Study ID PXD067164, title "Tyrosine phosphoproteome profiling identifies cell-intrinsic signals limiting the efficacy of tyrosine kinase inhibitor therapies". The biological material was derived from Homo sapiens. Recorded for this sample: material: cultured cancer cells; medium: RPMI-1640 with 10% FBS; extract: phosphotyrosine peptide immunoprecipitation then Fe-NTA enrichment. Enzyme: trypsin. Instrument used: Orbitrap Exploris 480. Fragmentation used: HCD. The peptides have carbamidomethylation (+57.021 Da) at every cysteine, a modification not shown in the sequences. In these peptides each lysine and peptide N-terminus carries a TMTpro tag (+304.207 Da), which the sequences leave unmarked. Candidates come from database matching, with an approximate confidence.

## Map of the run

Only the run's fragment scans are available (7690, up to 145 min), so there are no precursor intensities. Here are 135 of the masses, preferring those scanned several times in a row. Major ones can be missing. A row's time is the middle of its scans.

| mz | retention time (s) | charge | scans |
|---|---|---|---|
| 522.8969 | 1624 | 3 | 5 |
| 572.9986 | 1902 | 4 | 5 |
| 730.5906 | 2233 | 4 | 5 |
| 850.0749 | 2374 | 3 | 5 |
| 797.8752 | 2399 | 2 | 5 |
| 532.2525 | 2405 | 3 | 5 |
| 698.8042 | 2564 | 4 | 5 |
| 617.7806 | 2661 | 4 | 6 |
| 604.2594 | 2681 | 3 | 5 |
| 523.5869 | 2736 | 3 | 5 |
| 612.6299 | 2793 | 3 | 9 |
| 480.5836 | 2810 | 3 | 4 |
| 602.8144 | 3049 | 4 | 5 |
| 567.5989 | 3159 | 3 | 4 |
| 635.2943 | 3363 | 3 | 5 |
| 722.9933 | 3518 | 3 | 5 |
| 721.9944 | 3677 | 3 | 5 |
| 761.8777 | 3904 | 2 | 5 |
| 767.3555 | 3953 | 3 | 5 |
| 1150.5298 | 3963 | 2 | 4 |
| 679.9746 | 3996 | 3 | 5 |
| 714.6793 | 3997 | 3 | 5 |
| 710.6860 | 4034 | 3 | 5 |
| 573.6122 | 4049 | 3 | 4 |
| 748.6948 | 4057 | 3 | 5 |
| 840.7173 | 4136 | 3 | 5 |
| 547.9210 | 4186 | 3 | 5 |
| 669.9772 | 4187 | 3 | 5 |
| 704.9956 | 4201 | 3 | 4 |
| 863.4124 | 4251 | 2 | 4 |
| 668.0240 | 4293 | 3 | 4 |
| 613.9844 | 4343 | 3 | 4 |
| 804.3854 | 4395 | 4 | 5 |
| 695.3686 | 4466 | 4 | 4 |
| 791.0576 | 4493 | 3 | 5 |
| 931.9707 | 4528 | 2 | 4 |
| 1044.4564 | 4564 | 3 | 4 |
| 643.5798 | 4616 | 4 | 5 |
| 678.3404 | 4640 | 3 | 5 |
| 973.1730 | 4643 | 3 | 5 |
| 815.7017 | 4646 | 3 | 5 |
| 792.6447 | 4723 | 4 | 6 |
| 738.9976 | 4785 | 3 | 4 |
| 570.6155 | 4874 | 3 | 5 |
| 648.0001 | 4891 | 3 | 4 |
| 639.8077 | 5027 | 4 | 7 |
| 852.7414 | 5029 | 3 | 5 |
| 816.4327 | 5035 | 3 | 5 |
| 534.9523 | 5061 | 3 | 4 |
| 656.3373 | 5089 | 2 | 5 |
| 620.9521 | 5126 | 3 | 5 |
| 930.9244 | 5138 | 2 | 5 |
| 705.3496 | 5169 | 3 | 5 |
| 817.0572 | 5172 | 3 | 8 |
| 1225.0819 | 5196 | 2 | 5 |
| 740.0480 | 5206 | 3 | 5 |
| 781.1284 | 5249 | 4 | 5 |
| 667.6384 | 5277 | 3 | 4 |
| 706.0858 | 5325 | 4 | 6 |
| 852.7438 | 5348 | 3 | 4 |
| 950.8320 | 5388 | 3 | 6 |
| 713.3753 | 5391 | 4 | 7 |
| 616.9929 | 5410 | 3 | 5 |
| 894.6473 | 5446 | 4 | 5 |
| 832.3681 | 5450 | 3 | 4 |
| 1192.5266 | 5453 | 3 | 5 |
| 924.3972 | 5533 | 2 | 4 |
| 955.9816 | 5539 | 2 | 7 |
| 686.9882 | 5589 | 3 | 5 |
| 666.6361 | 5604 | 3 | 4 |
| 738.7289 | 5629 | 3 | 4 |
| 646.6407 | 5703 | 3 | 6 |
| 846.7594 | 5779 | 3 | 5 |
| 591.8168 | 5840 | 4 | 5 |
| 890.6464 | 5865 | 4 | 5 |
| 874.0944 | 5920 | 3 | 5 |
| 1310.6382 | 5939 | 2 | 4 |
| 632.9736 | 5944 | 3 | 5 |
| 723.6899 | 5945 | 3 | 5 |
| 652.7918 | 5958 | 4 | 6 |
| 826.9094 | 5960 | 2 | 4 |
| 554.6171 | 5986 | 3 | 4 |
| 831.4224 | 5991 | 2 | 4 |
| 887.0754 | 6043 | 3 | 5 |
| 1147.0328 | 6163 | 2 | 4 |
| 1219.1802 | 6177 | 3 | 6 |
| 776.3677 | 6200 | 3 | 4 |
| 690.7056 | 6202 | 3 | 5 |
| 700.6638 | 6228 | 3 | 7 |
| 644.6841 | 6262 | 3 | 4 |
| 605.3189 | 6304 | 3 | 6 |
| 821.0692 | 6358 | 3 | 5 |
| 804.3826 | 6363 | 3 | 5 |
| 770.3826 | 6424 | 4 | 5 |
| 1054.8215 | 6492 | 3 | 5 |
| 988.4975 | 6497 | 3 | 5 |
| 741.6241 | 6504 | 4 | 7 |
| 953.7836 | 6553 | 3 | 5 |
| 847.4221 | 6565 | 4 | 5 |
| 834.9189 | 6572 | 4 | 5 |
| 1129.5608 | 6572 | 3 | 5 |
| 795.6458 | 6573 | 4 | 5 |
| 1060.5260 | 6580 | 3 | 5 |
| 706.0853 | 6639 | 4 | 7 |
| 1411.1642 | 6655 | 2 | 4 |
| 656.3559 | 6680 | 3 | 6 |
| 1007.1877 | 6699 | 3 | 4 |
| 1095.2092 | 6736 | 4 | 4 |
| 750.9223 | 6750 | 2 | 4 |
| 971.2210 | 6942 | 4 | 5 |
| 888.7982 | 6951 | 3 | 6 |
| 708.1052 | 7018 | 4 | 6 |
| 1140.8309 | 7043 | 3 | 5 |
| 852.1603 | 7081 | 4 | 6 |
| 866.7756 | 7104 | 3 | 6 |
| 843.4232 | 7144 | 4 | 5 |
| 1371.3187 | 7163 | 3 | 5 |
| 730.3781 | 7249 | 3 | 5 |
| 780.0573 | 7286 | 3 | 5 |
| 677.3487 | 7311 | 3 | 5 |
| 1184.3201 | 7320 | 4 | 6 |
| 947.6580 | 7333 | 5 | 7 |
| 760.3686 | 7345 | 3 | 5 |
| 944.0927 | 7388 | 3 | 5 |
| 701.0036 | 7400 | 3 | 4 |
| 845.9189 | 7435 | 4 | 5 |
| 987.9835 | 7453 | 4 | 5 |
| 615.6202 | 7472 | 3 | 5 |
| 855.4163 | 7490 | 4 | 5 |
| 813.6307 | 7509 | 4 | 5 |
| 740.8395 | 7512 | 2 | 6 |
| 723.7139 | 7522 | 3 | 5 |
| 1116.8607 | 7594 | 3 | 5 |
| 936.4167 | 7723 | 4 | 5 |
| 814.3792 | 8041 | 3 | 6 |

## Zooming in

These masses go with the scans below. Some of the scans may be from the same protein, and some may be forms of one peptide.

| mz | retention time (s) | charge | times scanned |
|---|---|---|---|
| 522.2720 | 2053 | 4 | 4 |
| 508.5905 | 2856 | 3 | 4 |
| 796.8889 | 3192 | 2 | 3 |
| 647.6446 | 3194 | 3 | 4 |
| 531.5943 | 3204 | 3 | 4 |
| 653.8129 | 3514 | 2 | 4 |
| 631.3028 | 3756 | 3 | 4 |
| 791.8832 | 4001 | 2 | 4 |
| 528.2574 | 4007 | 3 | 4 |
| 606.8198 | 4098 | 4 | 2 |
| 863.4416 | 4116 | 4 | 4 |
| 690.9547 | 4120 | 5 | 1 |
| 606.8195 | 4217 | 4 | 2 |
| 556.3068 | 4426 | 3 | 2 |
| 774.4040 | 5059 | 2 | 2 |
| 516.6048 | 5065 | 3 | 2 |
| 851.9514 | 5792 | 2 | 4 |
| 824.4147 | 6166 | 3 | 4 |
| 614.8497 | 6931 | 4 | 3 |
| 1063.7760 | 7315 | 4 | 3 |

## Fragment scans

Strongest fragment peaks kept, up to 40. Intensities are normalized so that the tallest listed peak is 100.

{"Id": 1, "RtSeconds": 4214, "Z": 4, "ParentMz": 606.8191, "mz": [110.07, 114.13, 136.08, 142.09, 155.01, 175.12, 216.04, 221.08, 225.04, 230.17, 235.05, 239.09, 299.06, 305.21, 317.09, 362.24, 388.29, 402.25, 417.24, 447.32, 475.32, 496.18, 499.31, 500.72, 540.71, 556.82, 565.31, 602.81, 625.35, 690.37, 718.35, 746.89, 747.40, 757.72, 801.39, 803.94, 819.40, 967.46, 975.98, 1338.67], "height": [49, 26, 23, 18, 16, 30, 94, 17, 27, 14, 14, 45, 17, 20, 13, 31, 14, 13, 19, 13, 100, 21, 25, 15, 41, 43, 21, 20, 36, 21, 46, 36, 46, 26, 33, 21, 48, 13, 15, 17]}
Peak assignments: [(175.12, "y(1)+ +R"), (402.25, "y(3)+ +NI"), (565.31, "y(4)+ +Y"), (499.31, "y(5)++ +K"), (556.82, "y(6)++ +D"), (625.35, "y(7)++ +H"), (417.24, "y(7)+++"), (746.89, "y(9)++ +NE"), (362.24, "b(1)+ +G"), (475.32, "b(2)+ +I"), (718.35, "b(3)+ +Y[Phospho]"), (819.40, "b(4)+ +T"), (801.39, "b(4)-H2O+"), (447.32, "a(2)+"), (110.07, "immonium H"), (136.08, "immonium Y"), (216.04, "immonium Y(ph)"), (305.21, "tag ion"), (747.40, "y(9)++ M+1")]
Best match: GIY[Phospho]TLNEHDKYNIR
Match probability: 0.99
Competing matches: none
From: Protein FAM83B (FAM83B, Q5T0W9)

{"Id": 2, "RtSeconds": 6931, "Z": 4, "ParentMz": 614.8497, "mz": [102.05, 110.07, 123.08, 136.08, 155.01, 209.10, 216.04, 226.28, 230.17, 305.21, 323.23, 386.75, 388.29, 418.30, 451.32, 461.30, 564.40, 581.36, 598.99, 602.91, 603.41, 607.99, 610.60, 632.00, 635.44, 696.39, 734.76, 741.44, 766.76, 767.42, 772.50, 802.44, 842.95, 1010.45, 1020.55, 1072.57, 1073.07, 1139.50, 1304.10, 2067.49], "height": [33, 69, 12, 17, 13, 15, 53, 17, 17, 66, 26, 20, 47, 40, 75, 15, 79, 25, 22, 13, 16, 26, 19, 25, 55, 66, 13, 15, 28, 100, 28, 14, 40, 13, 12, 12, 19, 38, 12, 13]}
Peak assignments: [(451.32, "y(1)+ +K"), (564.40, "y(2)+ +L"), (635.44, "y(3)+ +A"), (772.50, "y(4)+ +H"), (386.75, "y(4)++"), (602.91, "y(5)++ +K"), (418.30, "b(1)+ +L"), (581.36, "b(2)+ +Y"), (696.39, "b(3)+ +D"), (767.42, "b(4)+ +A"), (1010.45, "b(5)+ +Y[Phospho]"), (1139.50, "b(6)+ +E"), (842.95, "b(8)++ +LK"), (607.99, "b(9)+++ +H"), (610.60, "prec-NH3++++"), (209.10, "int HA"), (102.05, "immonium E"), (110.07, "immonium H"), (136.08, "immonium Y"), (216.04, "immonium Y(ph)"), (305.21, "tag ion"), (603.41, "y(5)++ M+1")]
Best match: LYDAY[Phospho]ELKHALK
Match probability: 0.99
Competing matches: none
From: Annexin A5 (ANXA5, P08758)

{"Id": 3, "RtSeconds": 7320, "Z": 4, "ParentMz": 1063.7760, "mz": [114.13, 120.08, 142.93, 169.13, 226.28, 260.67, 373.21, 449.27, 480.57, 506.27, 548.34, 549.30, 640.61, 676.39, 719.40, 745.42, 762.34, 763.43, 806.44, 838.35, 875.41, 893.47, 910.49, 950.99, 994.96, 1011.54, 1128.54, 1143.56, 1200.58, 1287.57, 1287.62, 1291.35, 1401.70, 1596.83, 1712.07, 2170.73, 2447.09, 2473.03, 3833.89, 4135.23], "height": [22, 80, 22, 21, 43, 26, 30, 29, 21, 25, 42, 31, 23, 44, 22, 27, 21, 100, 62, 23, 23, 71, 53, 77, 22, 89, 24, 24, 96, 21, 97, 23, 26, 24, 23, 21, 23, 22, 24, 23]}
Peak assignments: [(549.30, "y(5)+"), (719.40, "y(7)+ +GI"), (806.44, "y(8)+ +S"), (893.47, "y(9)+ +S"), (1143.56, "y(11)+ +SY"), (1200.58, "y(12)+ +G"), (1287.62, "y(13)+ +S"), (1596.83, "y(16)+ +PVL"), (449.27, "b(2)+ +GS"), (548.34, "b(3)+ +V"), (676.39, "b(4)+ +Q"), (763.43, "b(5)+ +S"), (910.49, "b(6)+ +F"), (1011.54, "b(7)+ +T"), (745.42, "b(5)-H2O+"), (120.08, "immonium F")]
Best match: GSVQSFTPS[Phospho]PVEYHSPGLISNSPVLSGSYSSGISSLSR
Match probability: 0.35
Competing matches: GSVQSFTPSPVEY[Phospho]HSPGLISNSPVLSGSYSSGISSLSR (0.20); GSVQSFTPSPVEYHS[Phospho]PGLISNSPVLSGSYSSGISSLSR (0.15); GSVQSFTPSPVEYHSPGLISNS[Phospho]PVLSGSYSSGISSLSR (0.15); anything else (0.15)
The site of the modification is ambiguous.
From: Dedicator of cytokinesis protein 4 (DOCK4, Q8N1I0)

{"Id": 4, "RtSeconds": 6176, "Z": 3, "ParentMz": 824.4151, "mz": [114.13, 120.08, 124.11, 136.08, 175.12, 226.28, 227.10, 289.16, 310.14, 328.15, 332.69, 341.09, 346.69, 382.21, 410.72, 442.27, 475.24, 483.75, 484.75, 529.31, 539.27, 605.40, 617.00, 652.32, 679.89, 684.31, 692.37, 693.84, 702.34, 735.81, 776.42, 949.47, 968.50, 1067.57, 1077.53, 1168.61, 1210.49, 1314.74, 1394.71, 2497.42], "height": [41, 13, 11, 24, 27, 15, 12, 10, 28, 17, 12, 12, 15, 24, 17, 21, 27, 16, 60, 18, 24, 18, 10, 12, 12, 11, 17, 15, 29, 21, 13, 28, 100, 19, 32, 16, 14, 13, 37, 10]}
Peak assignments: [(175.12, "y(1)+ +R"), (289.16, "y(2)+ +N"), (968.50, "y(7)+"), (484.75, "y(7)++"), (1067.57, "y(8)+ +V"), (1168.61, "y(9)+ +T"), (1394.71, "y(11)+ +PE"), (442.27, "b(1)+ +H"), (529.31, "b(2)+ +S"), (692.37, "b(3)+ +Y"), (346.69, "b(3)++"), (382.21, "b(4)++ +A"), (410.72, "b(5)++ +G"), (949.47, "b(6)+ +E"), (475.24, "b(6)++"), (1077.53, "b(7)+ +Q"), (539.27, "b(7)++"), (652.32, "b(9)++ +PE"), (693.84, "b(10)-H2O++"), (227.10, "int PE"), (310.14, "int PET-H2O"), (328.15, "int PET"), (341.09, "int PY[Phospho]"), (136.08, "immonium Y")]
Best match: HSYAGEQPETVPY[Phospho]LLLNR
Match probability: 0.99
Competing matches: none
From: Protein FAM83B (FAM83B, Q5T0W9)

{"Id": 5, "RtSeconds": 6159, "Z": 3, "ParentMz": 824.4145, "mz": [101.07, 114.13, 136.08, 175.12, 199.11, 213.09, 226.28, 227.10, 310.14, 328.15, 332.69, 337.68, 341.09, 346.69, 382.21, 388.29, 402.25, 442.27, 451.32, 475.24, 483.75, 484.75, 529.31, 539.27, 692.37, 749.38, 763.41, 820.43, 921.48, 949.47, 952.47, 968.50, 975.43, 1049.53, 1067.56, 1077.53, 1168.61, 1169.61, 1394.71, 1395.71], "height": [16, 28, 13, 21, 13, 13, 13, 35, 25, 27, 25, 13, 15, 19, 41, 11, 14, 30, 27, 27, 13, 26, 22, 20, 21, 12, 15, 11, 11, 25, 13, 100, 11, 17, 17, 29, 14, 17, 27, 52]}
The same precursor as scan 4 and at about the same time. Recurring here: that scan's b(7)+, b(7)++, y(1)+, y(7)+, y(7)++, y(8)+, y(9)+ and y(11)+.
Peak assignments: [(175.12, "y(1)+ +R"), (402.25, "y(3)+ +LN"), (968.50, "y(7)+"), (484.75, "y(7)++"), (1067.56, "y(8)+ +V"), (1168.61, "y(9)+ +T"), (1394.71, "y(11)+ +PE"), (442.27, "b(1)+ +H"), (529.31, "b(2)+ +S"), (692.37, "b(3)+ +Y"), (346.69, "b(3)++"), (763.41, "b(4)+ +A"), (382.21, "b(4)++"), (820.43, "b(5)+ +G"), (949.47, "b(6)+ +E"), (475.24, "b(6)++"), (1077.53, "b(7)+ +Q"), (539.27, "b(7)++"), (337.68, "b(3)-H2O++"), (921.48, "a(6)+"), (1049.53, "a(7)+"), (199.11, "int PE-CO"), (227.10, "int PE"), (310.14, "int PET-H2O"), (328.15, "int PET"), (341.09, "int PY[Phospho]"), (101.07, "immonium Q"), (136.08, "immonium Y"), (1169.61, "y(9)+ M+1")]
Best match: HSYAGEQPETVPY[Phospho]LLLNR
Match probability: 0.99
Competing matches: none
From: Protein FAM83B (FAM83B, Q5T0W9)

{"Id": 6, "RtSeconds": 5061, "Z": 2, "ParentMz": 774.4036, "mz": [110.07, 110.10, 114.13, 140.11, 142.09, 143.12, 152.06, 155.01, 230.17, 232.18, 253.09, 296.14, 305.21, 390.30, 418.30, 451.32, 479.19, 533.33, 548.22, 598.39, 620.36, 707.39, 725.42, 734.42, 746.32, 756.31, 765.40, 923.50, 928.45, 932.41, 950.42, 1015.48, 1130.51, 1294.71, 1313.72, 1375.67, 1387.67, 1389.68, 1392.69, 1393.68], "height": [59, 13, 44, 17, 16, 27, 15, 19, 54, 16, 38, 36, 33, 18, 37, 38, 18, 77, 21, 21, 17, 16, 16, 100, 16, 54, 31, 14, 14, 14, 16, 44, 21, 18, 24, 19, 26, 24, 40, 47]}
Peak assignments: [(451.32, "y(1)+ +K"), (598.39, "y(2)+ +F"), (928.45, "y(4)+ +SY[Phospho]"), (1015.48, "y(5)+ +S"), (1130.51, "y(6)+ +D"), (418.30, "b(1)+ +L"), (533.33, "b(2)+ +D"), (620.36, "b(3)+ +S"), (707.39, "b(4)+ +S"), (950.42, "b(5)+ +Y[Phospho]"), (932.41, "b(5)-H2O+"), (390.30, "a(1)+"), (725.42, "prec-H3PO4++"), (765.40, "prec-H2O++"), (305.21, "tag ion")]
Best match: LDSSY[Phospho]FK
Match probability: 0.99
Competing matches: none
From: Protein FAM83B (FAM83B, Q5T0W9)

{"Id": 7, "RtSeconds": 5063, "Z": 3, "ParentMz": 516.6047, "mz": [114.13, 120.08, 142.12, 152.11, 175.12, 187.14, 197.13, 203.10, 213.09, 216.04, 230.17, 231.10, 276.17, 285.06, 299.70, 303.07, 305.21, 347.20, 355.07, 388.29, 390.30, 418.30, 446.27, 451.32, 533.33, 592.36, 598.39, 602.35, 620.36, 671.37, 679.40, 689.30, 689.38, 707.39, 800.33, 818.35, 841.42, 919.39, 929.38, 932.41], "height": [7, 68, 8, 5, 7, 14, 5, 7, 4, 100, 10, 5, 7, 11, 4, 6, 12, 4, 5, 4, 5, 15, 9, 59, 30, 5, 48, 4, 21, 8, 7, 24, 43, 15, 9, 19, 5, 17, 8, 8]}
Same neutral mass as scan 6, at another charge and at about the same time. Shared peaks include scan 6's b(1)+, b(2)+, b(3)+, b(4)+, y(1)+ and y(2)+.
Peak assignments: [(451.32, "y(1)+ +K"), (598.39, "y(2)+ +F"), (299.70, "y(2)++"), (841.42, "y(3)+ +Y[Phospho]"), (418.30, "b(1)+ +L"), (533.33, "b(2)+ +D"), (620.36, "b(3)+ +S"), (707.39, "b(4)+ +S"), (602.35, "b(3)-H2O+"), (689.38, "b(4)-H2O+"), (932.41, "b(5)-H2O+"), (390.30, "a(1)+"), (592.36, "a(3)+"), (679.40, "a(4)+"), (120.08, "immonium F"), (216.04, "immonium Y(ph)"), (305.21, "tag ion")]
Best match: LDSSY[Phospho]FK
Match probability: 0.99
Competing matches: none
From: Protein FAM83B (FAM83B, Q5T0W9)

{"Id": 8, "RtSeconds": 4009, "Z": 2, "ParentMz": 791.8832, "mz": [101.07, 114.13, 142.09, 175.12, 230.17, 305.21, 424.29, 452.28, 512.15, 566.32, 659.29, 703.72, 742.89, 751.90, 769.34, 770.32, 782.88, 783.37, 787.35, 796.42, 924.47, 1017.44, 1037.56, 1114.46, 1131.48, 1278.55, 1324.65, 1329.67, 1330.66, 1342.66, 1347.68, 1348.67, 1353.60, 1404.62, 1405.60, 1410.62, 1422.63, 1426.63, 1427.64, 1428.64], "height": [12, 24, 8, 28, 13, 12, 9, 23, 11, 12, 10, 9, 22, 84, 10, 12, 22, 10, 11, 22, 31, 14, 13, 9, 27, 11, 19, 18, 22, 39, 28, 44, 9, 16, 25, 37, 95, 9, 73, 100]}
Peak assignments: [(175.12, "y(1)+ +R"), (659.29, "y(4)+ +IQY[Phospho]"), (787.35, "y(5)+ +Q"), (1017.44, "y(7)+ +TE"), (1131.48, "y(8)+ +N"), (452.28, "b(1)+ +F"), (566.32, "b(2)+ +N"), (796.42, "b(4)+ +TE"), (924.47, "b(5)+ +Q"), (1037.56, "b(6)+ +I"), (770.32, "y(5)-NH3+"), (1114.46, "y(8)-NH3+"), (424.29, "a(1)+"), (742.89, "prec-H3PO4++"), (782.88, "prec-H2O++"), (783.37, "prec-NH3++"), (101.07, "immonium Q"), (305.21, "tag ion")]
Best match: FNTEQIQY[Phospho]R
Match probability: 0.99
Competing matches: none
From: Protein FAM83B (FAM83B, Q5T0W9)

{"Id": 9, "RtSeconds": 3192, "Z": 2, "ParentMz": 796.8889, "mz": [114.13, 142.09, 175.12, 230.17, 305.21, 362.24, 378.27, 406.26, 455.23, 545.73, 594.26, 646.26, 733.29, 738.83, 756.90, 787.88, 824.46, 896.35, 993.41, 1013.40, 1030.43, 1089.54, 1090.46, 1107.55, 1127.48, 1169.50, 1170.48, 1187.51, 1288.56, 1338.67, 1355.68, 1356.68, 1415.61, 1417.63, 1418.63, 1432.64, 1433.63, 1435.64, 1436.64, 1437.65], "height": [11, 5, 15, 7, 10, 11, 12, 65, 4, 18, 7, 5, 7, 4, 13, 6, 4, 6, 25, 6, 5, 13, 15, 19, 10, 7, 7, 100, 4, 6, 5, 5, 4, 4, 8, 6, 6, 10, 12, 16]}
Peak assignments: [(175.12, "y(1)+ +R"), (646.26, "y(4)+ +VY[Phospho]E"), (733.29, "y(5)+ +S"), (896.35, "y(6)+ +Y"), (993.41, "y(7)+ +P"), (1090.46, "y(8)+ +P"), (545.73, "y(8)++"), (1187.51, "y(9)+ +P"), (594.26, "y(9)++"), (406.26, "b(1)+ +T"), (1169.50, "y(9)-H2O+"), (1170.48, "y(9)-NH3+"), (378.27, "a(1)+"), (787.88, "prec-H2O++"), (455.23, "int PPPY"), (305.21, "tag ion")]
Best match: TPPPYSVY[Phospho]ER
Match probability: 0.99
Competing matches: none
From: Dedicator of cytokinesis protein 4 (DOCK4, Q8N1I0)

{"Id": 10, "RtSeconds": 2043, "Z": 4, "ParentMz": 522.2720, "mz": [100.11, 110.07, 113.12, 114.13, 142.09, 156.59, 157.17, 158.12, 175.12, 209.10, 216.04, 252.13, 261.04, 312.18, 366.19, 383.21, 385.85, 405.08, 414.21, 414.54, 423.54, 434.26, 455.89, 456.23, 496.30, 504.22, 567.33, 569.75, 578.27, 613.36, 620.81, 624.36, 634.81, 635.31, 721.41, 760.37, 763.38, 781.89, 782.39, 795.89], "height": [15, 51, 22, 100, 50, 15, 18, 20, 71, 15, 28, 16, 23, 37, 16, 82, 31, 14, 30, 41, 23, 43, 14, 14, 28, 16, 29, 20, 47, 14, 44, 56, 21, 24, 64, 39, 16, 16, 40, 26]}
Peak assignments: [(175.12, "y(1)+ +R"), (312.18, "y(2)+ +H"), (156.59, "y(2)++"), (383.21, "y(3)+ +A"), (496.30, "y(4)+ +L"), (567.33, "y(5)+ +A"), (624.36, "y(6)+ +G"), (721.41, "y(7)+ +P"), (434.26, "b(1)+ +E"), (578.27, "b(6)++"), (385.85, "b(6)+++"), (634.81, "b(7)++ +L"), (423.54, "b(7)+++"), (455.89, "b(8)+++ +P"), (760.37, "b(10)++ +PG"), (795.89, "b(11)++ +A"), (366.19, "y(3)-NH3+"), (569.75, "b(6)-NH3++"), (209.10, "int AH"), (252.13, "int PPG"), (110.07, "immonium H"), (216.04, "immonium Y(ph)"), (456.23, "b(8)+++ M+1"), (635.31, "b(7)++ M+1")]
Best match: EQGY[Phospho]HRLPPGALAHR
Match probability: 0.99
Competing matches: none
From: Ras and Rab interactor 1 (RIN1, Q13671)

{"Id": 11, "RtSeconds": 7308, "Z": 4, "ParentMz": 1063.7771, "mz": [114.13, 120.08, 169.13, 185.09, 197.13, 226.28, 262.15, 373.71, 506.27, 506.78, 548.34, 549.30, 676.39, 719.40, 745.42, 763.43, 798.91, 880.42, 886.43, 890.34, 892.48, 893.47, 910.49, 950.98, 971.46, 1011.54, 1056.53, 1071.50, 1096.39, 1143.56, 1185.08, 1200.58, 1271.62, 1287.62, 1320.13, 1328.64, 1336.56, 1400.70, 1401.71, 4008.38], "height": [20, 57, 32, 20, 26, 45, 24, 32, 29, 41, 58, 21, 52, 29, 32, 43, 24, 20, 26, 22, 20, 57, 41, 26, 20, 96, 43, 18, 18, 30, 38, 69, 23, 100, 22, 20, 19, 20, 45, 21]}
Peak assignments: [(262.15, "y(2)+ +SR"), (549.30, "y(5)+ +SSL"), (719.40, "y(7)+ +GI"), (893.47, "y(9)+ +SS"), (1056.53, "y(10)+ +Y"), (1143.56, "y(11)+ +S"), (1200.58, "y(12)+ +G"), (1287.62, "y(13)+ +S"), (1400.70, "y(14)+ +L"), (798.91, "y(16)++ +PV"), (548.34, "b(3)+ +GSV"), (676.39, "b(4)+ +Q"), (763.43, "b(5)+ +S"), (910.49, "b(6)+ +F"), (1011.54, "b(7)+ +T"), (1071.50, "b(17)++"), (1328.64, "b(22)++"), (745.42, "b(5)-H2O+"), (892.48, "b(6)-H2O+"), (1320.13, "b(22)-NH3++"), (169.13, "int PV-CO"), (185.09, "int PS"), (197.13, "int PV"), (120.08, "immonium F")]
Best match: GSVQSFTPSPVEY[Phospho]HSPGLISNSPVLSGSYSSGISSLSR
Match probability: 0.45
Competing matches: GSVQSFTPS[Phospho]PVEYHSPGLISNSPVLSGSYSSGISSLSR (0.30); GSVQSFTPSPVEYHS[Phospho]PGLISNSPVLSGSYSSGISSLSR (0.10)
The site of the modification is ambiguous.
From: Dedicator of cytokinesis protein 4 (DOCK4, Q8N1I0)

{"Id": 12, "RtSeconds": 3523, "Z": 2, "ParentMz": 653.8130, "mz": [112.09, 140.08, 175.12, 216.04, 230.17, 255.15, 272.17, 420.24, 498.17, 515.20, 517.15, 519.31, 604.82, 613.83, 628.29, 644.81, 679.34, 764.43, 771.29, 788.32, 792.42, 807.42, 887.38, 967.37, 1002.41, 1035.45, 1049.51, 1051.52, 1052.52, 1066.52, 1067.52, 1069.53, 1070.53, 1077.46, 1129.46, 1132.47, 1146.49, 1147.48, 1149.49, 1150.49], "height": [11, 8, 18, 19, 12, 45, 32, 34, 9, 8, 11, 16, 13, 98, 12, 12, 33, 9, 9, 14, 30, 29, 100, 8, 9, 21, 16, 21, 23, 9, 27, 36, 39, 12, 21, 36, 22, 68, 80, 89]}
Peak assignments: [(175.12, "y(1)+ +R"), (272.17, "y(2)+ +P"), (515.20, "y(3)+ +Y[Phospho]"), (628.29, "y(4)+ +L"), (788.32, "y(5)+ +C"), (887.38, "y(6)+ +V"), (420.24, "b(1)+ +D"), (519.31, "b(2)+ +V"), (679.34, "b(3)+ +C"), (792.42, "b(4)+ +L"), (1035.45, "b(5)+ +Y[Phospho]"), (255.15, "y(2)-NH3+"), (498.17, "y(3)-NH3+"), (771.29, "y(5)-NH3+"), (764.43, "a(4)+"), (604.82, "prec-H3PO4++"), (644.81, "prec-H2O++"), (517.15, "int CLY[Phospho]"), (112.09, "immonium R-NH3"), (216.04, "immonium Y(ph)")]
Best match: DVCLY[Phospho]PR
Match probability: 0.99
Competing matches: none
From: Asparagine--tRNA ligase, cytoplasmic (NARS1, O43776)

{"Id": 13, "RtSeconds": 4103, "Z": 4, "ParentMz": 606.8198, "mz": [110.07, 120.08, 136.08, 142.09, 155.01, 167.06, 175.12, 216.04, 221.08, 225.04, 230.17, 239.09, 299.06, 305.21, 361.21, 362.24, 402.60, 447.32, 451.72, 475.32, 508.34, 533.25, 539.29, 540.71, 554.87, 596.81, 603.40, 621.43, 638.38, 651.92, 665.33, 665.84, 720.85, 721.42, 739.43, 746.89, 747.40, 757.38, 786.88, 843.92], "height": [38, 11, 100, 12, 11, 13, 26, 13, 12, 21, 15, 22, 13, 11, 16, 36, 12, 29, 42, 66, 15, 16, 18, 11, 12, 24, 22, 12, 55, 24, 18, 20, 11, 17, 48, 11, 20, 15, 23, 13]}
Same precursor as scan 1, but 2 min earlier. A modification may sit on another residue here, which would move the fragments between the two sites. Recurring here: that scan's b(1)+, b(2)+ and y(1)+.
Peak assignments: [(175.12, "y(1)+ +R"), (539.29, "y(5)++"), (596.81, "y(6)++ +D"), (665.33, "y(7)++ +H"), (786.88, "y(9)++ +NE"), (362.24, "b(1)+ +G"), (475.32, "b(2)+ +I"), (638.38, "b(3)+ +Y"), (739.43, "b(4)+ +T"), (720.85, "y(8)-H2O++"), (721.42, "b(4)-H2O+"), (665.84, "b(9)-NH3++"), (447.32, "a(2)+"), (110.07, "immonium H"), (136.08, "immonium Y"), (216.04, "immonium Y(ph)"), (305.21, "tag ion")]
Best match: GIYTLNEHDKY[Phospho]NIR
Match probability: 0.99
Competing matches: none
From: Protein FAM83B (FAM83B, Q5T0W9)

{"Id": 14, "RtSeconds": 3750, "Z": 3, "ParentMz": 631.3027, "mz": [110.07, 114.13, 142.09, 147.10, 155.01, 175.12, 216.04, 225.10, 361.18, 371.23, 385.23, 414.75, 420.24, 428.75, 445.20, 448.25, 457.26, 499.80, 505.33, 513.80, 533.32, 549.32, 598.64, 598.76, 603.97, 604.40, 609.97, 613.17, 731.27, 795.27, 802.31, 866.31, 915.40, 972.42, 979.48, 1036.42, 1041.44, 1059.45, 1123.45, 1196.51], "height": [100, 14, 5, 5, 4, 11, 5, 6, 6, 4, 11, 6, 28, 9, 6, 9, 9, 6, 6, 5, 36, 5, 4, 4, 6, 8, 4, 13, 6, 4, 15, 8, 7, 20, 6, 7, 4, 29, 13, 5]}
Peak assignments: [(175.12, "y(1)+ +R"), (795.27, "y(5)+"), (866.31, "y(6)+ +A"), (1036.42, "y(8)+ +GL"), (1123.45, "y(9)+ +S"), (420.24, "b(1)+ +D"), (533.32, "b(2)+ +I"), (385.23, "b(4)++ +VH"), (428.75, "b(5)++ +S"), (457.26, "b(6)++ +G"), (513.80, "b(7)++ +L"), (549.32, "b(8)++ +A"), (731.27, "y(5)-CH4SO+"), (802.31, "y(6)-CH4SO+"), (915.40, "y(7)-CH4SO+"), (972.42, "y(8)-CH4SO+"), (1059.45, "y(9)-CH4SO+"), (1196.51, "y(10)-CH4SO+"), (448.25, "b(6)-H2O++"), (505.33, "a(2)+"), (604.40, "a(3)+"), (598.64, "prec-H3PO4+++"), (609.97, "prec-CH4SO+++"), (225.10, "int HS"), (110.07, "immonium H"), (216.04, "immonium Y(ph)")]
Best match: DIVHSGLAY[Phospho]TM[Oxidation]ER
Match probability: 0.99
Competing matches: none
From: Glutamate dehydrogenase 1, mitochondrial (GLUD1, P00367)

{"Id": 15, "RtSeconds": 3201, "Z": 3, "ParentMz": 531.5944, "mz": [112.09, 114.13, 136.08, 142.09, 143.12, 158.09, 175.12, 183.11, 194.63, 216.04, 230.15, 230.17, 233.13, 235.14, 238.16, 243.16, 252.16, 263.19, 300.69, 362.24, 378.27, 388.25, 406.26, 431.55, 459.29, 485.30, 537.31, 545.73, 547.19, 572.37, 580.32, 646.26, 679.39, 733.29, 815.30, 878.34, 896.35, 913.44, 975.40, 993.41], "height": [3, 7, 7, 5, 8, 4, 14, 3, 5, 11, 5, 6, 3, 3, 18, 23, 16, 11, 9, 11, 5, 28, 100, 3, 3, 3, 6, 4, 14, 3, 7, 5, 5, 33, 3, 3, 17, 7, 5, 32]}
The same neutral mass as scan 9, at another charge and at about the same time. The peaks in common include scan 9's b(1)+, y(1)+, y(4)+, y(5)+, y(6)+, y(7)+ and y(8)++.
Peak assignments: [(175.12, "y(1)+ +R"), (547.19, "y(3)+ +Y[Phospho]E"), (646.26, "y(4)+ +V"), (733.29, "y(5)+ +S"), (896.35, "y(6)+ +Y"), (993.41, "y(7)+ +P"), (545.73, "y(8)++ +P"), (406.26, "b(1)+ +T"), (158.09, "y(1)-NH3+"), (878.34, "y(6)-H2O+"), (975.40, "y(7)-H2O+"), (485.30, "b(2)-H2O+"), (378.27, "a(1)+"), (572.37, "a(3)+"), (112.09, "immonium R-NH3"), (136.08, "immonium Y"), (216.04, "immonium Y(ph)")]
Best match: TPPPYSVY[Phospho]ER
Match probability: 0.99
Competing matches: none
From: Dedicator of cytokinesis protein 4 (DOCK4, Q8N1I0)

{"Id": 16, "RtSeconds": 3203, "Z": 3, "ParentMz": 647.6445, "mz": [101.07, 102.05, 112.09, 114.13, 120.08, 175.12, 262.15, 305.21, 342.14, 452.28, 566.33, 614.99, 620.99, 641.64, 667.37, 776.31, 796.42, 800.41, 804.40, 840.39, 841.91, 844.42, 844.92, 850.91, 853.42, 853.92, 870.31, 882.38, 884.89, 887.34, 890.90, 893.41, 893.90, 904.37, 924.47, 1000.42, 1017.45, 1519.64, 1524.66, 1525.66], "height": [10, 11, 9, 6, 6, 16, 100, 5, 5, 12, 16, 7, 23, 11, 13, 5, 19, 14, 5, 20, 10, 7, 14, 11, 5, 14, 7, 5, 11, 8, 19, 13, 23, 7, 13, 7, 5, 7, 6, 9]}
Against scan 8, this peptide measures about 358.16 Da heavier. Recurring here: scan 8's b(1)+, b(2)+, b(4)+, b(5)+ and y(1)+. Shifted by that mass: scan 8's y(4)+ to 1017.45 (y(7)+ here).
Peak assignments: [(175.12, "y(1)+ +R"), (262.15, "y(2)+ +S"), (776.31, "y(5)+ +Y[Phospho]RD"), (904.37, "y(6)+ +Q"), (1017.45, "y(7)+ +I"), (452.28, "b(1)+ +F"), (566.33, "b(2)+ +N"), (667.37, "b(3)+ +T"), (796.42, "b(4)+ +E"), (924.47, "b(5)+ +Q"), (840.39, "b(10)++"), (887.34, "y(6)-NH3+"), (1000.42, "y(7)-NH3+"), (614.99, "prec-H3PO4+++"), (641.64, "prec-H2O+++"), (101.07, "immonium Q"), (102.05, "immonium E"), (112.09, "immonium R-NH3"), (120.08, "immonium F"), (305.21, "tag ion")]
Best match: FNTEQIQY[Phospho]RDSR
Match probability: 0.99
Competing matches: none
From: Protein FAM83B (FAM83B, Q5T0W9)

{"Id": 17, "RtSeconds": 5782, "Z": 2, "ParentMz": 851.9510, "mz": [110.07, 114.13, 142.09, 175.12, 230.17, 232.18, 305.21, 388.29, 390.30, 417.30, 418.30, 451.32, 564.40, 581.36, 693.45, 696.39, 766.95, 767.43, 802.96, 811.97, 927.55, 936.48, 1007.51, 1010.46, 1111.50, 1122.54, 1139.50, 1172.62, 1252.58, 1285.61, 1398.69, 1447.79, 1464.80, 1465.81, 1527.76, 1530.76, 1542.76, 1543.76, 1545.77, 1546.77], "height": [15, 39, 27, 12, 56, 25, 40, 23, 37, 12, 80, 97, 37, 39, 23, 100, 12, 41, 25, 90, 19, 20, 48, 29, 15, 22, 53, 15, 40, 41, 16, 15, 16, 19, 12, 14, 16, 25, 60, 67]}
Against scan 2, the neutral mass is about 753.48 Da lighter. Recurring here: scan 2's b(1)+, b(2)+, b(3)+, b(4)+, b(5)+, b(6)+, y(1)+ and y(2)+.
Peak assignments: [(451.32, "y(1)+ +K"), (564.40, "y(2)+ +L"), (693.45, "y(3)+ +E"), (936.48, "y(4)+ +Y[Phospho]"), (1007.51, "y(5)+ +A"), (1122.54, "y(6)+ +D"), (1285.61, "y(7)+ +Y"), (418.30, "b(1)+ +L"), (581.36, "b(2)+ +Y"), (696.39, "b(3)+ +D"), (767.43, "b(4)+ +A"), (1010.46, "b(5)+ +Y[Phospho]"), (1139.50, "b(6)+ +E"), (1252.58, "b(7)+ +L"), (390.30, "a(1)+"), (1111.50, "a(6)+"), (802.96, "prec-H3PO4++"), (305.21, "tag ion")]
Best match: LYDAY[Phospho]ELK
Match probability: 0.99
Competing matches: none
From: Annexin A5 (ANXA5, P08758)

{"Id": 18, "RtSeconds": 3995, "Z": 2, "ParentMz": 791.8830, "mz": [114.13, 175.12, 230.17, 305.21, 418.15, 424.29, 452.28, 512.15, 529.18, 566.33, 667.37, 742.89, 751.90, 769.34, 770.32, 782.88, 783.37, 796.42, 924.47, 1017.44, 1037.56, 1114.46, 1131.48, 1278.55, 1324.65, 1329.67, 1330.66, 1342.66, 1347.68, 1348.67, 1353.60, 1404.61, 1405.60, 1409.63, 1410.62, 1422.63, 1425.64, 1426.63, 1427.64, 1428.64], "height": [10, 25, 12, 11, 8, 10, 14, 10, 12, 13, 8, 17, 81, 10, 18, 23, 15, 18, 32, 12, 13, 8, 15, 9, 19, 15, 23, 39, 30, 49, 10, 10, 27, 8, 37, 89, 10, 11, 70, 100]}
Same precursor as scan 8 and at about the same time. Shared peaks include that scan's b(1)+, b(2)+, b(4)+, b(5)+, b(6)+, y(1)+, y(7)+ and y(8)+.
Peak assignments: [(175.12, "y(1)+ +R"), (418.15, "y(2)+ +Y[Phospho]"), (1017.44, "y(7)+"), (1131.48, "y(8)+ +N"), (452.28, "b(1)+ +F"), (566.33, "b(2)+ +N"), (667.37, "b(3)+ +T"), (796.42, "b(4)+ +E"), (924.47, "b(5)+ +Q"), (1037.56, "b(6)+ +I"), (529.18, "y(3)-NH3+"), (770.32, "y(5)-NH3+"), (1114.46, "y(8)-NH3+"), (424.29, "a(1)+"), (742.89, "prec-H3PO4++"), (782.88, "prec-H2O++"), (783.37, "prec-NH3++"), (305.21, "tag ion")]
Best match: FNTEQIQY[Phospho]R
Match probability: 0.99
Competing matches: none
From: Protein FAM83B (FAM83B, Q5T0W9)

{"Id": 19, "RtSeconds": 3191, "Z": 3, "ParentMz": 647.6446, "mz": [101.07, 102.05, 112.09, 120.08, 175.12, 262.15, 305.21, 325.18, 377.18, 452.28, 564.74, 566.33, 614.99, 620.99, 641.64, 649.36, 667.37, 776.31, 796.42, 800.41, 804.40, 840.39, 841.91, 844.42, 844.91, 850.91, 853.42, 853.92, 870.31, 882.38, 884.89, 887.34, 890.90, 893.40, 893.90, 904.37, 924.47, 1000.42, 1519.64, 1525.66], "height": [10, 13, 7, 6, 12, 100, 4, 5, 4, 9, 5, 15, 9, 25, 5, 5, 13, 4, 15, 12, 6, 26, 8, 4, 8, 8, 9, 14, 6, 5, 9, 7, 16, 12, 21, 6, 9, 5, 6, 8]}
Same precursor as scan 16 and at about the same time. Shared peaks include scan 16's b(3)+, b(4)+, b(5)+, b(10)++, y(1)+, y(2)+, y(5)+ and y(6)+.
Peak assignments: [(175.12, "y(1)+ +R"), (262.15, "y(2)+ +S"), (377.18, "y(3)+ +D"), (776.31, "y(5)+ +Y[Phospho]R"), (904.37, "y(6)+ +Q"), (452.28, "b(1)+ +F"), (566.33, "b(2)+ +N"), (667.37, "b(3)+ +T"), (796.42, "b(4)+ +E"), (924.47, "b(5)+ +Q"), (840.39, "b(10)++"), (887.34, "y(6)-NH3+"), (1000.42, "y(7)-NH3+"), (564.74, "y(8)-NH3++"), (649.36, "b(3)-H2O+"), (614.99, "prec-H3PO4+++"), (641.64, "prec-H2O+++"), (101.07, "immonium Q"), (102.05, "immonium E"), (112.09, "immonium R-NH3"), (120.08, "immonium F"), (305.21, "tag ion")]
Best match: FNTEQIQY[Phospho]RDSR
Match probability: 0.99
Competing matches: none
From: Protein FAM83B (FAM83B, Q5T0W9)

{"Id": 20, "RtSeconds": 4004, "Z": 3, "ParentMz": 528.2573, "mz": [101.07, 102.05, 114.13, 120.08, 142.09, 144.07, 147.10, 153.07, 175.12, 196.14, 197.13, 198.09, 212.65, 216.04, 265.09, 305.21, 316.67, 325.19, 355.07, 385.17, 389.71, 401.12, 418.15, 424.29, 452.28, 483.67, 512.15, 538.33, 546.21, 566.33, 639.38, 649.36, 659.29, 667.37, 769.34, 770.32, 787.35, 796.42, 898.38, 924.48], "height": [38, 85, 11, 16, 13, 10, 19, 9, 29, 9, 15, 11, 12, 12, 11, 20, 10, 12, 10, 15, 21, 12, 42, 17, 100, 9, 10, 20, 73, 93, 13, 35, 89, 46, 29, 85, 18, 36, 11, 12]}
Same neutral mass as scan 18, at another charge and at about the same time. Recurring here: that scan's b(1)+, b(2)+, b(3)+, b(4)+, b(5)+, y(1)+ and y(2)+.
Peak assignments: [(175.12, "y(1)+ +R"), (418.15, "y(2)+ +Y[Phospho]"), (546.21, "y(3)+ +Q"), (659.29, "y(4)+ +I"), (787.35, "y(5)+ +Q"), (452.28, "b(1)+ +F"), (566.33, "b(2)+ +N"), (667.37, "b(3)+ +T"), (796.42, "b(4)+ +E"), (924.48, "b(5)+ +Q"), (401.12, "y(2)-NH3+"), (265.09, "y(3)-NH3++"), (770.32, "y(5)-NH3+"), (898.38, "y(6)-H2O+"), (649.36, "b(3)-H2O+"), (424.29, "a(1)+"), (538.33, "a(2)+"), (639.38, "a(3)+"), (101.07, "immonium Q"), (102.05, "immonium E"), (120.08, "immonium F"), (216.04, "immonium Y(ph)"), (305.21, "tag ion")]
Best match: FNTEQIQY[Phospho]R
Match probability: 0.99
Competing matches: none
From: Protein FAM83B (FAM83B, Q5T0W9)

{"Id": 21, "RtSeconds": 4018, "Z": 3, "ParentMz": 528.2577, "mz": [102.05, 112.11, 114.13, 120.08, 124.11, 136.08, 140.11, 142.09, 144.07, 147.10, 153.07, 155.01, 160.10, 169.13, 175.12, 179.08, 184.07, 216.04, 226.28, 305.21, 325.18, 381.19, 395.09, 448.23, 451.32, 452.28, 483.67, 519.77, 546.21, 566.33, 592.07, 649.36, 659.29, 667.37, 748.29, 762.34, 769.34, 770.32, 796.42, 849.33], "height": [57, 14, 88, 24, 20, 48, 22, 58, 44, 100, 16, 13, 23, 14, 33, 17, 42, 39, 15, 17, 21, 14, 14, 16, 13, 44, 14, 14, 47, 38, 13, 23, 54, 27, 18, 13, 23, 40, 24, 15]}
Same neutral mass as scan 18, at another charge and at about the same time. The peaks in common include scan 18's b(1)+, b(2)+, b(3)+, b(4)+ and y(1)+.
Peak assignments: [(175.12, "y(1)+ +R"), (546.21, "y(3)+ +QY[Phospho]"), (659.29, "y(4)+ +I"), (452.28, "b(1)+ +F"), (566.33, "b(2)+ +N"), (667.37, "b(3)+ +T"), (796.42, "b(4)+ +E"), (770.32, "y(5)-NH3+"), (649.36, "b(3)-H2O+"), (102.05, "immonium E"), (120.08, "immonium F"), (136.08, "immonium Y"), (216.04, "immonium Y(ph)"), (305.21, "tag ion")]
Best match: FNTEQIQY[Phospho]R
Match probability: 0.99
Competing matches: none
From: Protein FAM83B (FAM83B, Q5T0W9)

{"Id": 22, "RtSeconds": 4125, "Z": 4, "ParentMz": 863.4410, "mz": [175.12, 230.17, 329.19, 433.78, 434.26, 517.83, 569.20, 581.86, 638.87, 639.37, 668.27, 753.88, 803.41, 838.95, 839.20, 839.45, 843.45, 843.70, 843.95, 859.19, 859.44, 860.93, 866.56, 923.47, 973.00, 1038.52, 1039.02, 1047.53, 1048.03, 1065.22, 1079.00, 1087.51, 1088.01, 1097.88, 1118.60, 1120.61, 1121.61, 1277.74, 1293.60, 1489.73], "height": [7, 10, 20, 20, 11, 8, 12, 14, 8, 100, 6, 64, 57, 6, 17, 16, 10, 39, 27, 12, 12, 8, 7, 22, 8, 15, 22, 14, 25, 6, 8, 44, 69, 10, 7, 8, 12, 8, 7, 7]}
Peak assignments: [(175.12, "y(1)+ +R"), (329.19, "y(3)+ +PG"), (753.88, "y(16)++"), (803.41, "y(17)++ +V"), (860.93, "y(18)++ +D"), (1087.51, "y(21)++ +PLY[Phospho]"), (434.26, "b(1)+ +E"), (866.56, "b(2)+ +K"), (433.78, "b(2)++"), (517.83, "b(4)++ +PA"), (581.86, "b(5)++ +Q"), (1277.74, "b(6)+ +D"), (639.37, "b(6)++"), (923.47, "b(10)++"), (973.00, "b(11)++ +V"), (1489.73, "y(16)-NH3+"), (1079.00, "y(21)-NH3++"), (838.95, "prec-H3PO4++++"), (859.19, "prec-NH3++++"), (569.20, "int DPLY[Phospho]"), (668.27, "int PLY[Phospho]DV"), (839.20, "prec-H3PO4++++ M+1"), (839.45, "prec-H3PO4++++ M+2"), (859.44, "prec-NH3++++ M+1"), (1088.01, "y(21)++ M+1")]
Best match: EKPAQDPLY[Phospho]DVPNASGGQAGGPQRPGR
Match probability: 0.90
Competing matches: none
From: Ras and Rab interactor 1 (RIN1, Q13671)

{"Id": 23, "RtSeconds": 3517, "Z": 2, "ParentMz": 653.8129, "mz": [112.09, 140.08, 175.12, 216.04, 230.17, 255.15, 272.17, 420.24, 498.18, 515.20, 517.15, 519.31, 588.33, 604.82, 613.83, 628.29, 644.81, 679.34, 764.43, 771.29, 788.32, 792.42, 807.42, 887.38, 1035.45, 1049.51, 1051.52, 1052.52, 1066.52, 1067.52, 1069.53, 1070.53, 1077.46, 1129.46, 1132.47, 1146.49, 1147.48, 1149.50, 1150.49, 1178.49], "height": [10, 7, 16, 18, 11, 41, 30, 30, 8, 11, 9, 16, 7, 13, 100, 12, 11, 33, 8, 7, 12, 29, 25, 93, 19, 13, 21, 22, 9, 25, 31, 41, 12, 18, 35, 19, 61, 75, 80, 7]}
The same precursor as scan 12 and at about the same time. The peaks in common include scan 12's b(4)+, b(5)+, y(1)+, y(2)+, y(3)+, y(4)+, y(5)+ and y(6)+.
Peak assignments: [(175.12, "y(1)+ +R"), (272.17, "y(2)+ +P"), (515.20, "y(3)+ +Y[Phospho]"), (628.29, "y(4)+ +L"), (788.32, "y(5)+ +C"), (887.38, "y(6)+ +V"), (420.24, "b(1)+ +D"), (519.31, "b(2)+ +V"), (679.34, "b(3)+ +C"), (792.42, "b(4)+ +L"), (1035.45, "b(5)+ +Y[Phospho]"), (255.15, "y(2)-NH3+"), (498.18, "y(3)-NH3+"), (771.29, "y(5)-NH3+"), (764.43, "a(4)+"), (604.82, "prec-H3PO4++"), (644.81, "prec-H2O++"), (517.15, "int CLY[Phospho]"), (112.09, "immonium R-NH3"), (216.04, "immonium Y(ph)")]
Best match: DVCLY[Phospho]PR
Match probability: 0.99
Competing matches: none
From: Asparagine--tRNA ligase, cytoplasmic (NARS1, O43776)

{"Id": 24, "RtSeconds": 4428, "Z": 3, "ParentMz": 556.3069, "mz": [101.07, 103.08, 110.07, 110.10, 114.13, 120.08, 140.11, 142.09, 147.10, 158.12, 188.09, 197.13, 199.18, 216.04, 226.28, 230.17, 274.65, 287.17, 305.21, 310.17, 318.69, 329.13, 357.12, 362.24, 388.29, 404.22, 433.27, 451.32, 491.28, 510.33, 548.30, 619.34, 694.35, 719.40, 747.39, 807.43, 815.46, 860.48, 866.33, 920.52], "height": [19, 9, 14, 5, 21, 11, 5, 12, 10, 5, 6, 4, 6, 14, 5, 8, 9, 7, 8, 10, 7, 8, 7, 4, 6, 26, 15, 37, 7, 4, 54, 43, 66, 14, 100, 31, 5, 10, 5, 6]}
Peak assignments: [(451.32, "y(1)+ +K"), (694.35, "y(2)+ +Y[Phospho]"), (807.43, "y(3)+ +L"), (404.22, "y(3)++"), (920.52, "y(4)+ +I"), (433.27, "b(1)+ +Q"), (548.30, "b(2)+ +D"), (619.34, "b(3)+ +A"), (747.39, "b(4)+ +Q"), (860.48, "b(5)+ +I"), (719.40, "a(4)+"), (329.13, "int LY[Phospho]-CO"), (357.12, "int LY[Phospho]"), (101.07, "immonium Q"), (216.04, "immonium Y(ph)"), (305.21, "tag ion")]
Best match: QDAQILY[Phospho]K
Match probability: 0.99
Competing matches: none
From: Annexin A3 (ANXA3, P12429)

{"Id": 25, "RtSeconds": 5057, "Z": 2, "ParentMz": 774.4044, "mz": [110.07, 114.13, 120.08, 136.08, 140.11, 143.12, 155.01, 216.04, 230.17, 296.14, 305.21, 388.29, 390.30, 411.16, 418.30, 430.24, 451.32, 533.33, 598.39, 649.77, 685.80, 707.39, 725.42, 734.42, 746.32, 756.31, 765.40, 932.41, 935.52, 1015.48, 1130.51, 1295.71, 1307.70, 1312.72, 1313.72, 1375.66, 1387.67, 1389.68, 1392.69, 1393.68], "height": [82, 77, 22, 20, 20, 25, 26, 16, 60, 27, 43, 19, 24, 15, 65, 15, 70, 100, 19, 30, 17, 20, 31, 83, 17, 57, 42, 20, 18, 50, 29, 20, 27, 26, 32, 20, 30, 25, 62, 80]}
The same precursor as scan 6 and at about the same time. The peaks in common include that scan's b(1)+, b(2)+, b(4)+, y(1)+, y(2)+, y(5)+ and y(6)+.
Peak assignments: [(451.32, "y(1)+ +K"), (598.39, "y(2)+ +F"), (1015.48, "y(5)+ +SSY[Phospho]"), (1130.51, "y(6)+ +D"), (418.30, "b(1)+ +L"), (533.33, "b(2)+ +D"), (707.39, "b(4)+ +SS"), (932.41, "b(5)-H2O+"), (390.30, "a(1)+"), (725.42, "prec-H3PO4++"), (765.40, "prec-H2O++"), (120.08, "immonium F"), (136.08, "immonium Y"), (216.04, "immonium Y(ph)"), (305.21, "tag ion")]
Best match: LDSSY[Phospho]FK
Match probability: 0.99
Competing matches: none
From: Protein FAM83B (FAM83B, Q5T0W9)

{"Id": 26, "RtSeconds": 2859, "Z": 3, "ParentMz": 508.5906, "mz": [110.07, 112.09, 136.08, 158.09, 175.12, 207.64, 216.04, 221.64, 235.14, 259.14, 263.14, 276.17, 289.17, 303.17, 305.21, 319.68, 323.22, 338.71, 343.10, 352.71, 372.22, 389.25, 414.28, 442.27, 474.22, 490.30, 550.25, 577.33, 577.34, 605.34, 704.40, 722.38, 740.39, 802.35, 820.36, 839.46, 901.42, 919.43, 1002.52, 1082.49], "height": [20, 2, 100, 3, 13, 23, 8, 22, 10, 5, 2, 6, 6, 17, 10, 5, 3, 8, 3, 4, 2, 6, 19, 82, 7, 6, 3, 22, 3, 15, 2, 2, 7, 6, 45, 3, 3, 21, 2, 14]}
Peak assignments: [(175.12, "y(1)+ +R"), (276.17, "y(2)+ +T"), (389.25, "y(3)+ +L"), (490.30, "y(4)+ +T"), (577.33, "y(5)+ +S"), (820.36, "y(6)+ +Y[Phospho]"), (919.43, "y(7)+ +V"), (1082.49, "y(8)+ +Y"), (442.27, "b(1)+ +H"), (221.64, "b(1)++"), (605.34, "b(2)+ +Y"), (303.17, "b(2)++"), (704.40, "b(3)+ +V"), (352.71, "b(3)++"), (474.22, "b(4)++ +Y[Phospho]"), (158.09, "y(1)-NH3+"), (259.14, "y(2)-NH3+"), (372.22, "y(3)-NH3+"), (802.35, "y(6)-H2O+"), (901.42, "y(7)-H2O+"), (414.28, "a(1)+"), (577.34, "a(2)+"), (235.14, "int YV-CO"), (263.14, "int YV"), (343.10, "int VY[Phospho]"), (110.07, "immonium H"), (112.09, "immonium R-NH3"), (136.08, "immonium Y"), (216.04, "immonium Y(ph)"), (305.21, "tag ion")]
Best match: HYVY[Phospho]STLTR
Match probability: 0.99
Competing matches: none
From: Protein FAM83B (FAM83B, Q5T0W9)

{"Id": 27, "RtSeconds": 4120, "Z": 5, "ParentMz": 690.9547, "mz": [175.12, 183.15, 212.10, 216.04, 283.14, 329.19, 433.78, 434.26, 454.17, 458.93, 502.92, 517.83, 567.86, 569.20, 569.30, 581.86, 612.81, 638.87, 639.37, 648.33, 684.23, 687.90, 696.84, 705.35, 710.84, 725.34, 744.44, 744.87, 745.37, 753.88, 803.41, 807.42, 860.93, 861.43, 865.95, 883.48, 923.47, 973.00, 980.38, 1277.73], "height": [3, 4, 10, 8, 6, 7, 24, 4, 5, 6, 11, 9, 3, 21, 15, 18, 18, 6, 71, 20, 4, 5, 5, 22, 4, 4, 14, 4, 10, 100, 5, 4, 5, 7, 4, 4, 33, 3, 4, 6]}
Same neutral mass as scan 22, at another charge and at about the same time. The peaks in common include scan 22's b(6)++, b(10)++, b(11)++, y(1)+, y(3)+, y(16)++, y(17)++ and y(18)++.
Peak assignments: [(175.12, "y(1)+ +R"), (329.19, "y(3)+ +PG"), (569.30, "y(12)++"), (612.81, "y(13)++ +S"), (648.33, "y(14)++ +A"), (705.35, "y(15)++ +N"), (753.88, "y(16)++ +P"), (502.92, "y(16)+++"), (803.41, "y(17)++ +V"), (860.93, "y(18)++ +D"), (725.34, "y(21)+++ +PLY[Phospho]"), (434.26, "b(1)+ +E"), (433.78, "b(2)++ +K"), (517.83, "b(4)++ +PA"), (581.86, "b(5)++ +Q"), (1277.73, "b(6)+ +D"), (639.37, "b(6)++"), (687.90, "b(7)++ +P"), (744.44, "b(8)++ +L"), (865.95, "b(9)++ +Y[Phospho]"), (923.47, "b(10)++ +D"), (973.00, "b(11)++ +V"), (807.42, "y(8)-NH3+"), (696.84, "y(15)-NH3++"), (744.87, "y(16)-H2O++"), (745.37, "y(16)-NH3++"), (212.10, "int PN"), (283.14, "int PNA"), (454.17, "int PLY[Phospho]"), (569.20, "int DPLY[Phospho]"), (216.04, "immonium Y(ph)"), (861.43, "y(18)++ M+1")]
Best match: EKPAQDPLY[Phospho]DVPNASGGQAGGPQRPGR
Match probability: 0.99
Competing matches: none
From: Ras and Rab interactor 1 (RIN1, Q13671)

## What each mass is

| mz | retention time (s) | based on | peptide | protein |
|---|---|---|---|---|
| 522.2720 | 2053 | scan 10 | EQGY[Phospho]HRLPPGALAHR | RIN1 |
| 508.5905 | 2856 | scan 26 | HYVY[Phospho]STLTR | FAM83B |
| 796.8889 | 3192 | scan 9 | TPPPYSVY[Phospho]ER | DOCK4 |
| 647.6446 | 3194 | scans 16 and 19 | FNTEQIQY[Phospho]RDSR | FAM83B |
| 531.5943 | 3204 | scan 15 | TPPPYSVY[Phospho]ER | DOCK4 |
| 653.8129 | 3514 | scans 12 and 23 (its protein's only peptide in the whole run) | DVCLY[Phospho]PR | NARS1 (rests on one peptide) |
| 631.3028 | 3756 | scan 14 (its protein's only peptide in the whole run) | DIVHSGLAY[Phospho]TM[Oxidation]ER | GLUD1 (rests on one peptide) |
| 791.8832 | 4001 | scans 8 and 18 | FNTEQIQY[Phospho]R | FAM83B |
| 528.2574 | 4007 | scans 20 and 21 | FNTEQIQY[Phospho]R | FAM83B |
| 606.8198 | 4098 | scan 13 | GIYTLNEHDKY[Phospho]NIR | FAM83B |
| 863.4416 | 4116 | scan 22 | EKPAQDPLY[Phospho]DVPNASGGQAGGPQRPGR | RIN1 |
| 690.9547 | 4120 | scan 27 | EKPAQDPLY[Phospho]DVPNASGGQAGGPQRPGR | RIN1 |
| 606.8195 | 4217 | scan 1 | GIY[Phospho]TLNEHDKYNIR | FAM83B |
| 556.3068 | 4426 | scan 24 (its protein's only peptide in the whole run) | QDAQILY[Phospho]K | ANXA3 (rests on one peptide) |
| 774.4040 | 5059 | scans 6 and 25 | LDSSY[Phospho]FK | FAM83B |
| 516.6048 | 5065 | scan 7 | LDSSY[Phospho]FK | FAM83B |
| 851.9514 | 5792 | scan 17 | LYDAY[Phospho]ELK | ANXA5 |
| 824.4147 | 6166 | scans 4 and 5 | HSYAGEQPETVPY[Phospho]LLLNR | FAM83B |
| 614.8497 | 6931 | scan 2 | LYDAY[Phospho]ELKHALK | ANXA5 |
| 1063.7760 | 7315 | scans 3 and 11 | GSVQSFTPSPVEY[Phospho]HSPGLISNSPVLSGSYSSGISSLSR (site uncertain) | DOCK4 |

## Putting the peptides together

- Scans 1, 4, 5, 6, 7, 8, 13, 16, 18, 19, 20, 21, 25 and 26: 6 peptides of Protein FAM83B (FAM83B, Q5T0W9). These scans cover residues 332-338, 341-354, 387-404, 682-690 and 889-900 of its 1011 residues.
- Scans 2 and 17: 2 peptides of Annexin A5 (ANXA5, P08758). These scans cover residues 90-101 of its 320 residues.
- Scans 3, 9, 11 and 15: 2 peptides of Dedicator of cytokinesis protein 4 (DOCK4, Q8N1I0). These scans cover residues 1819-1856 and 1899-1908 of its 1966 residues.
- Scans 10, 22 and 27: 2 peptides of Ras and Rab interactor 1 (RIN1, Q13671). These scans cover residues 28-54 and 678-692 of its 783 residues.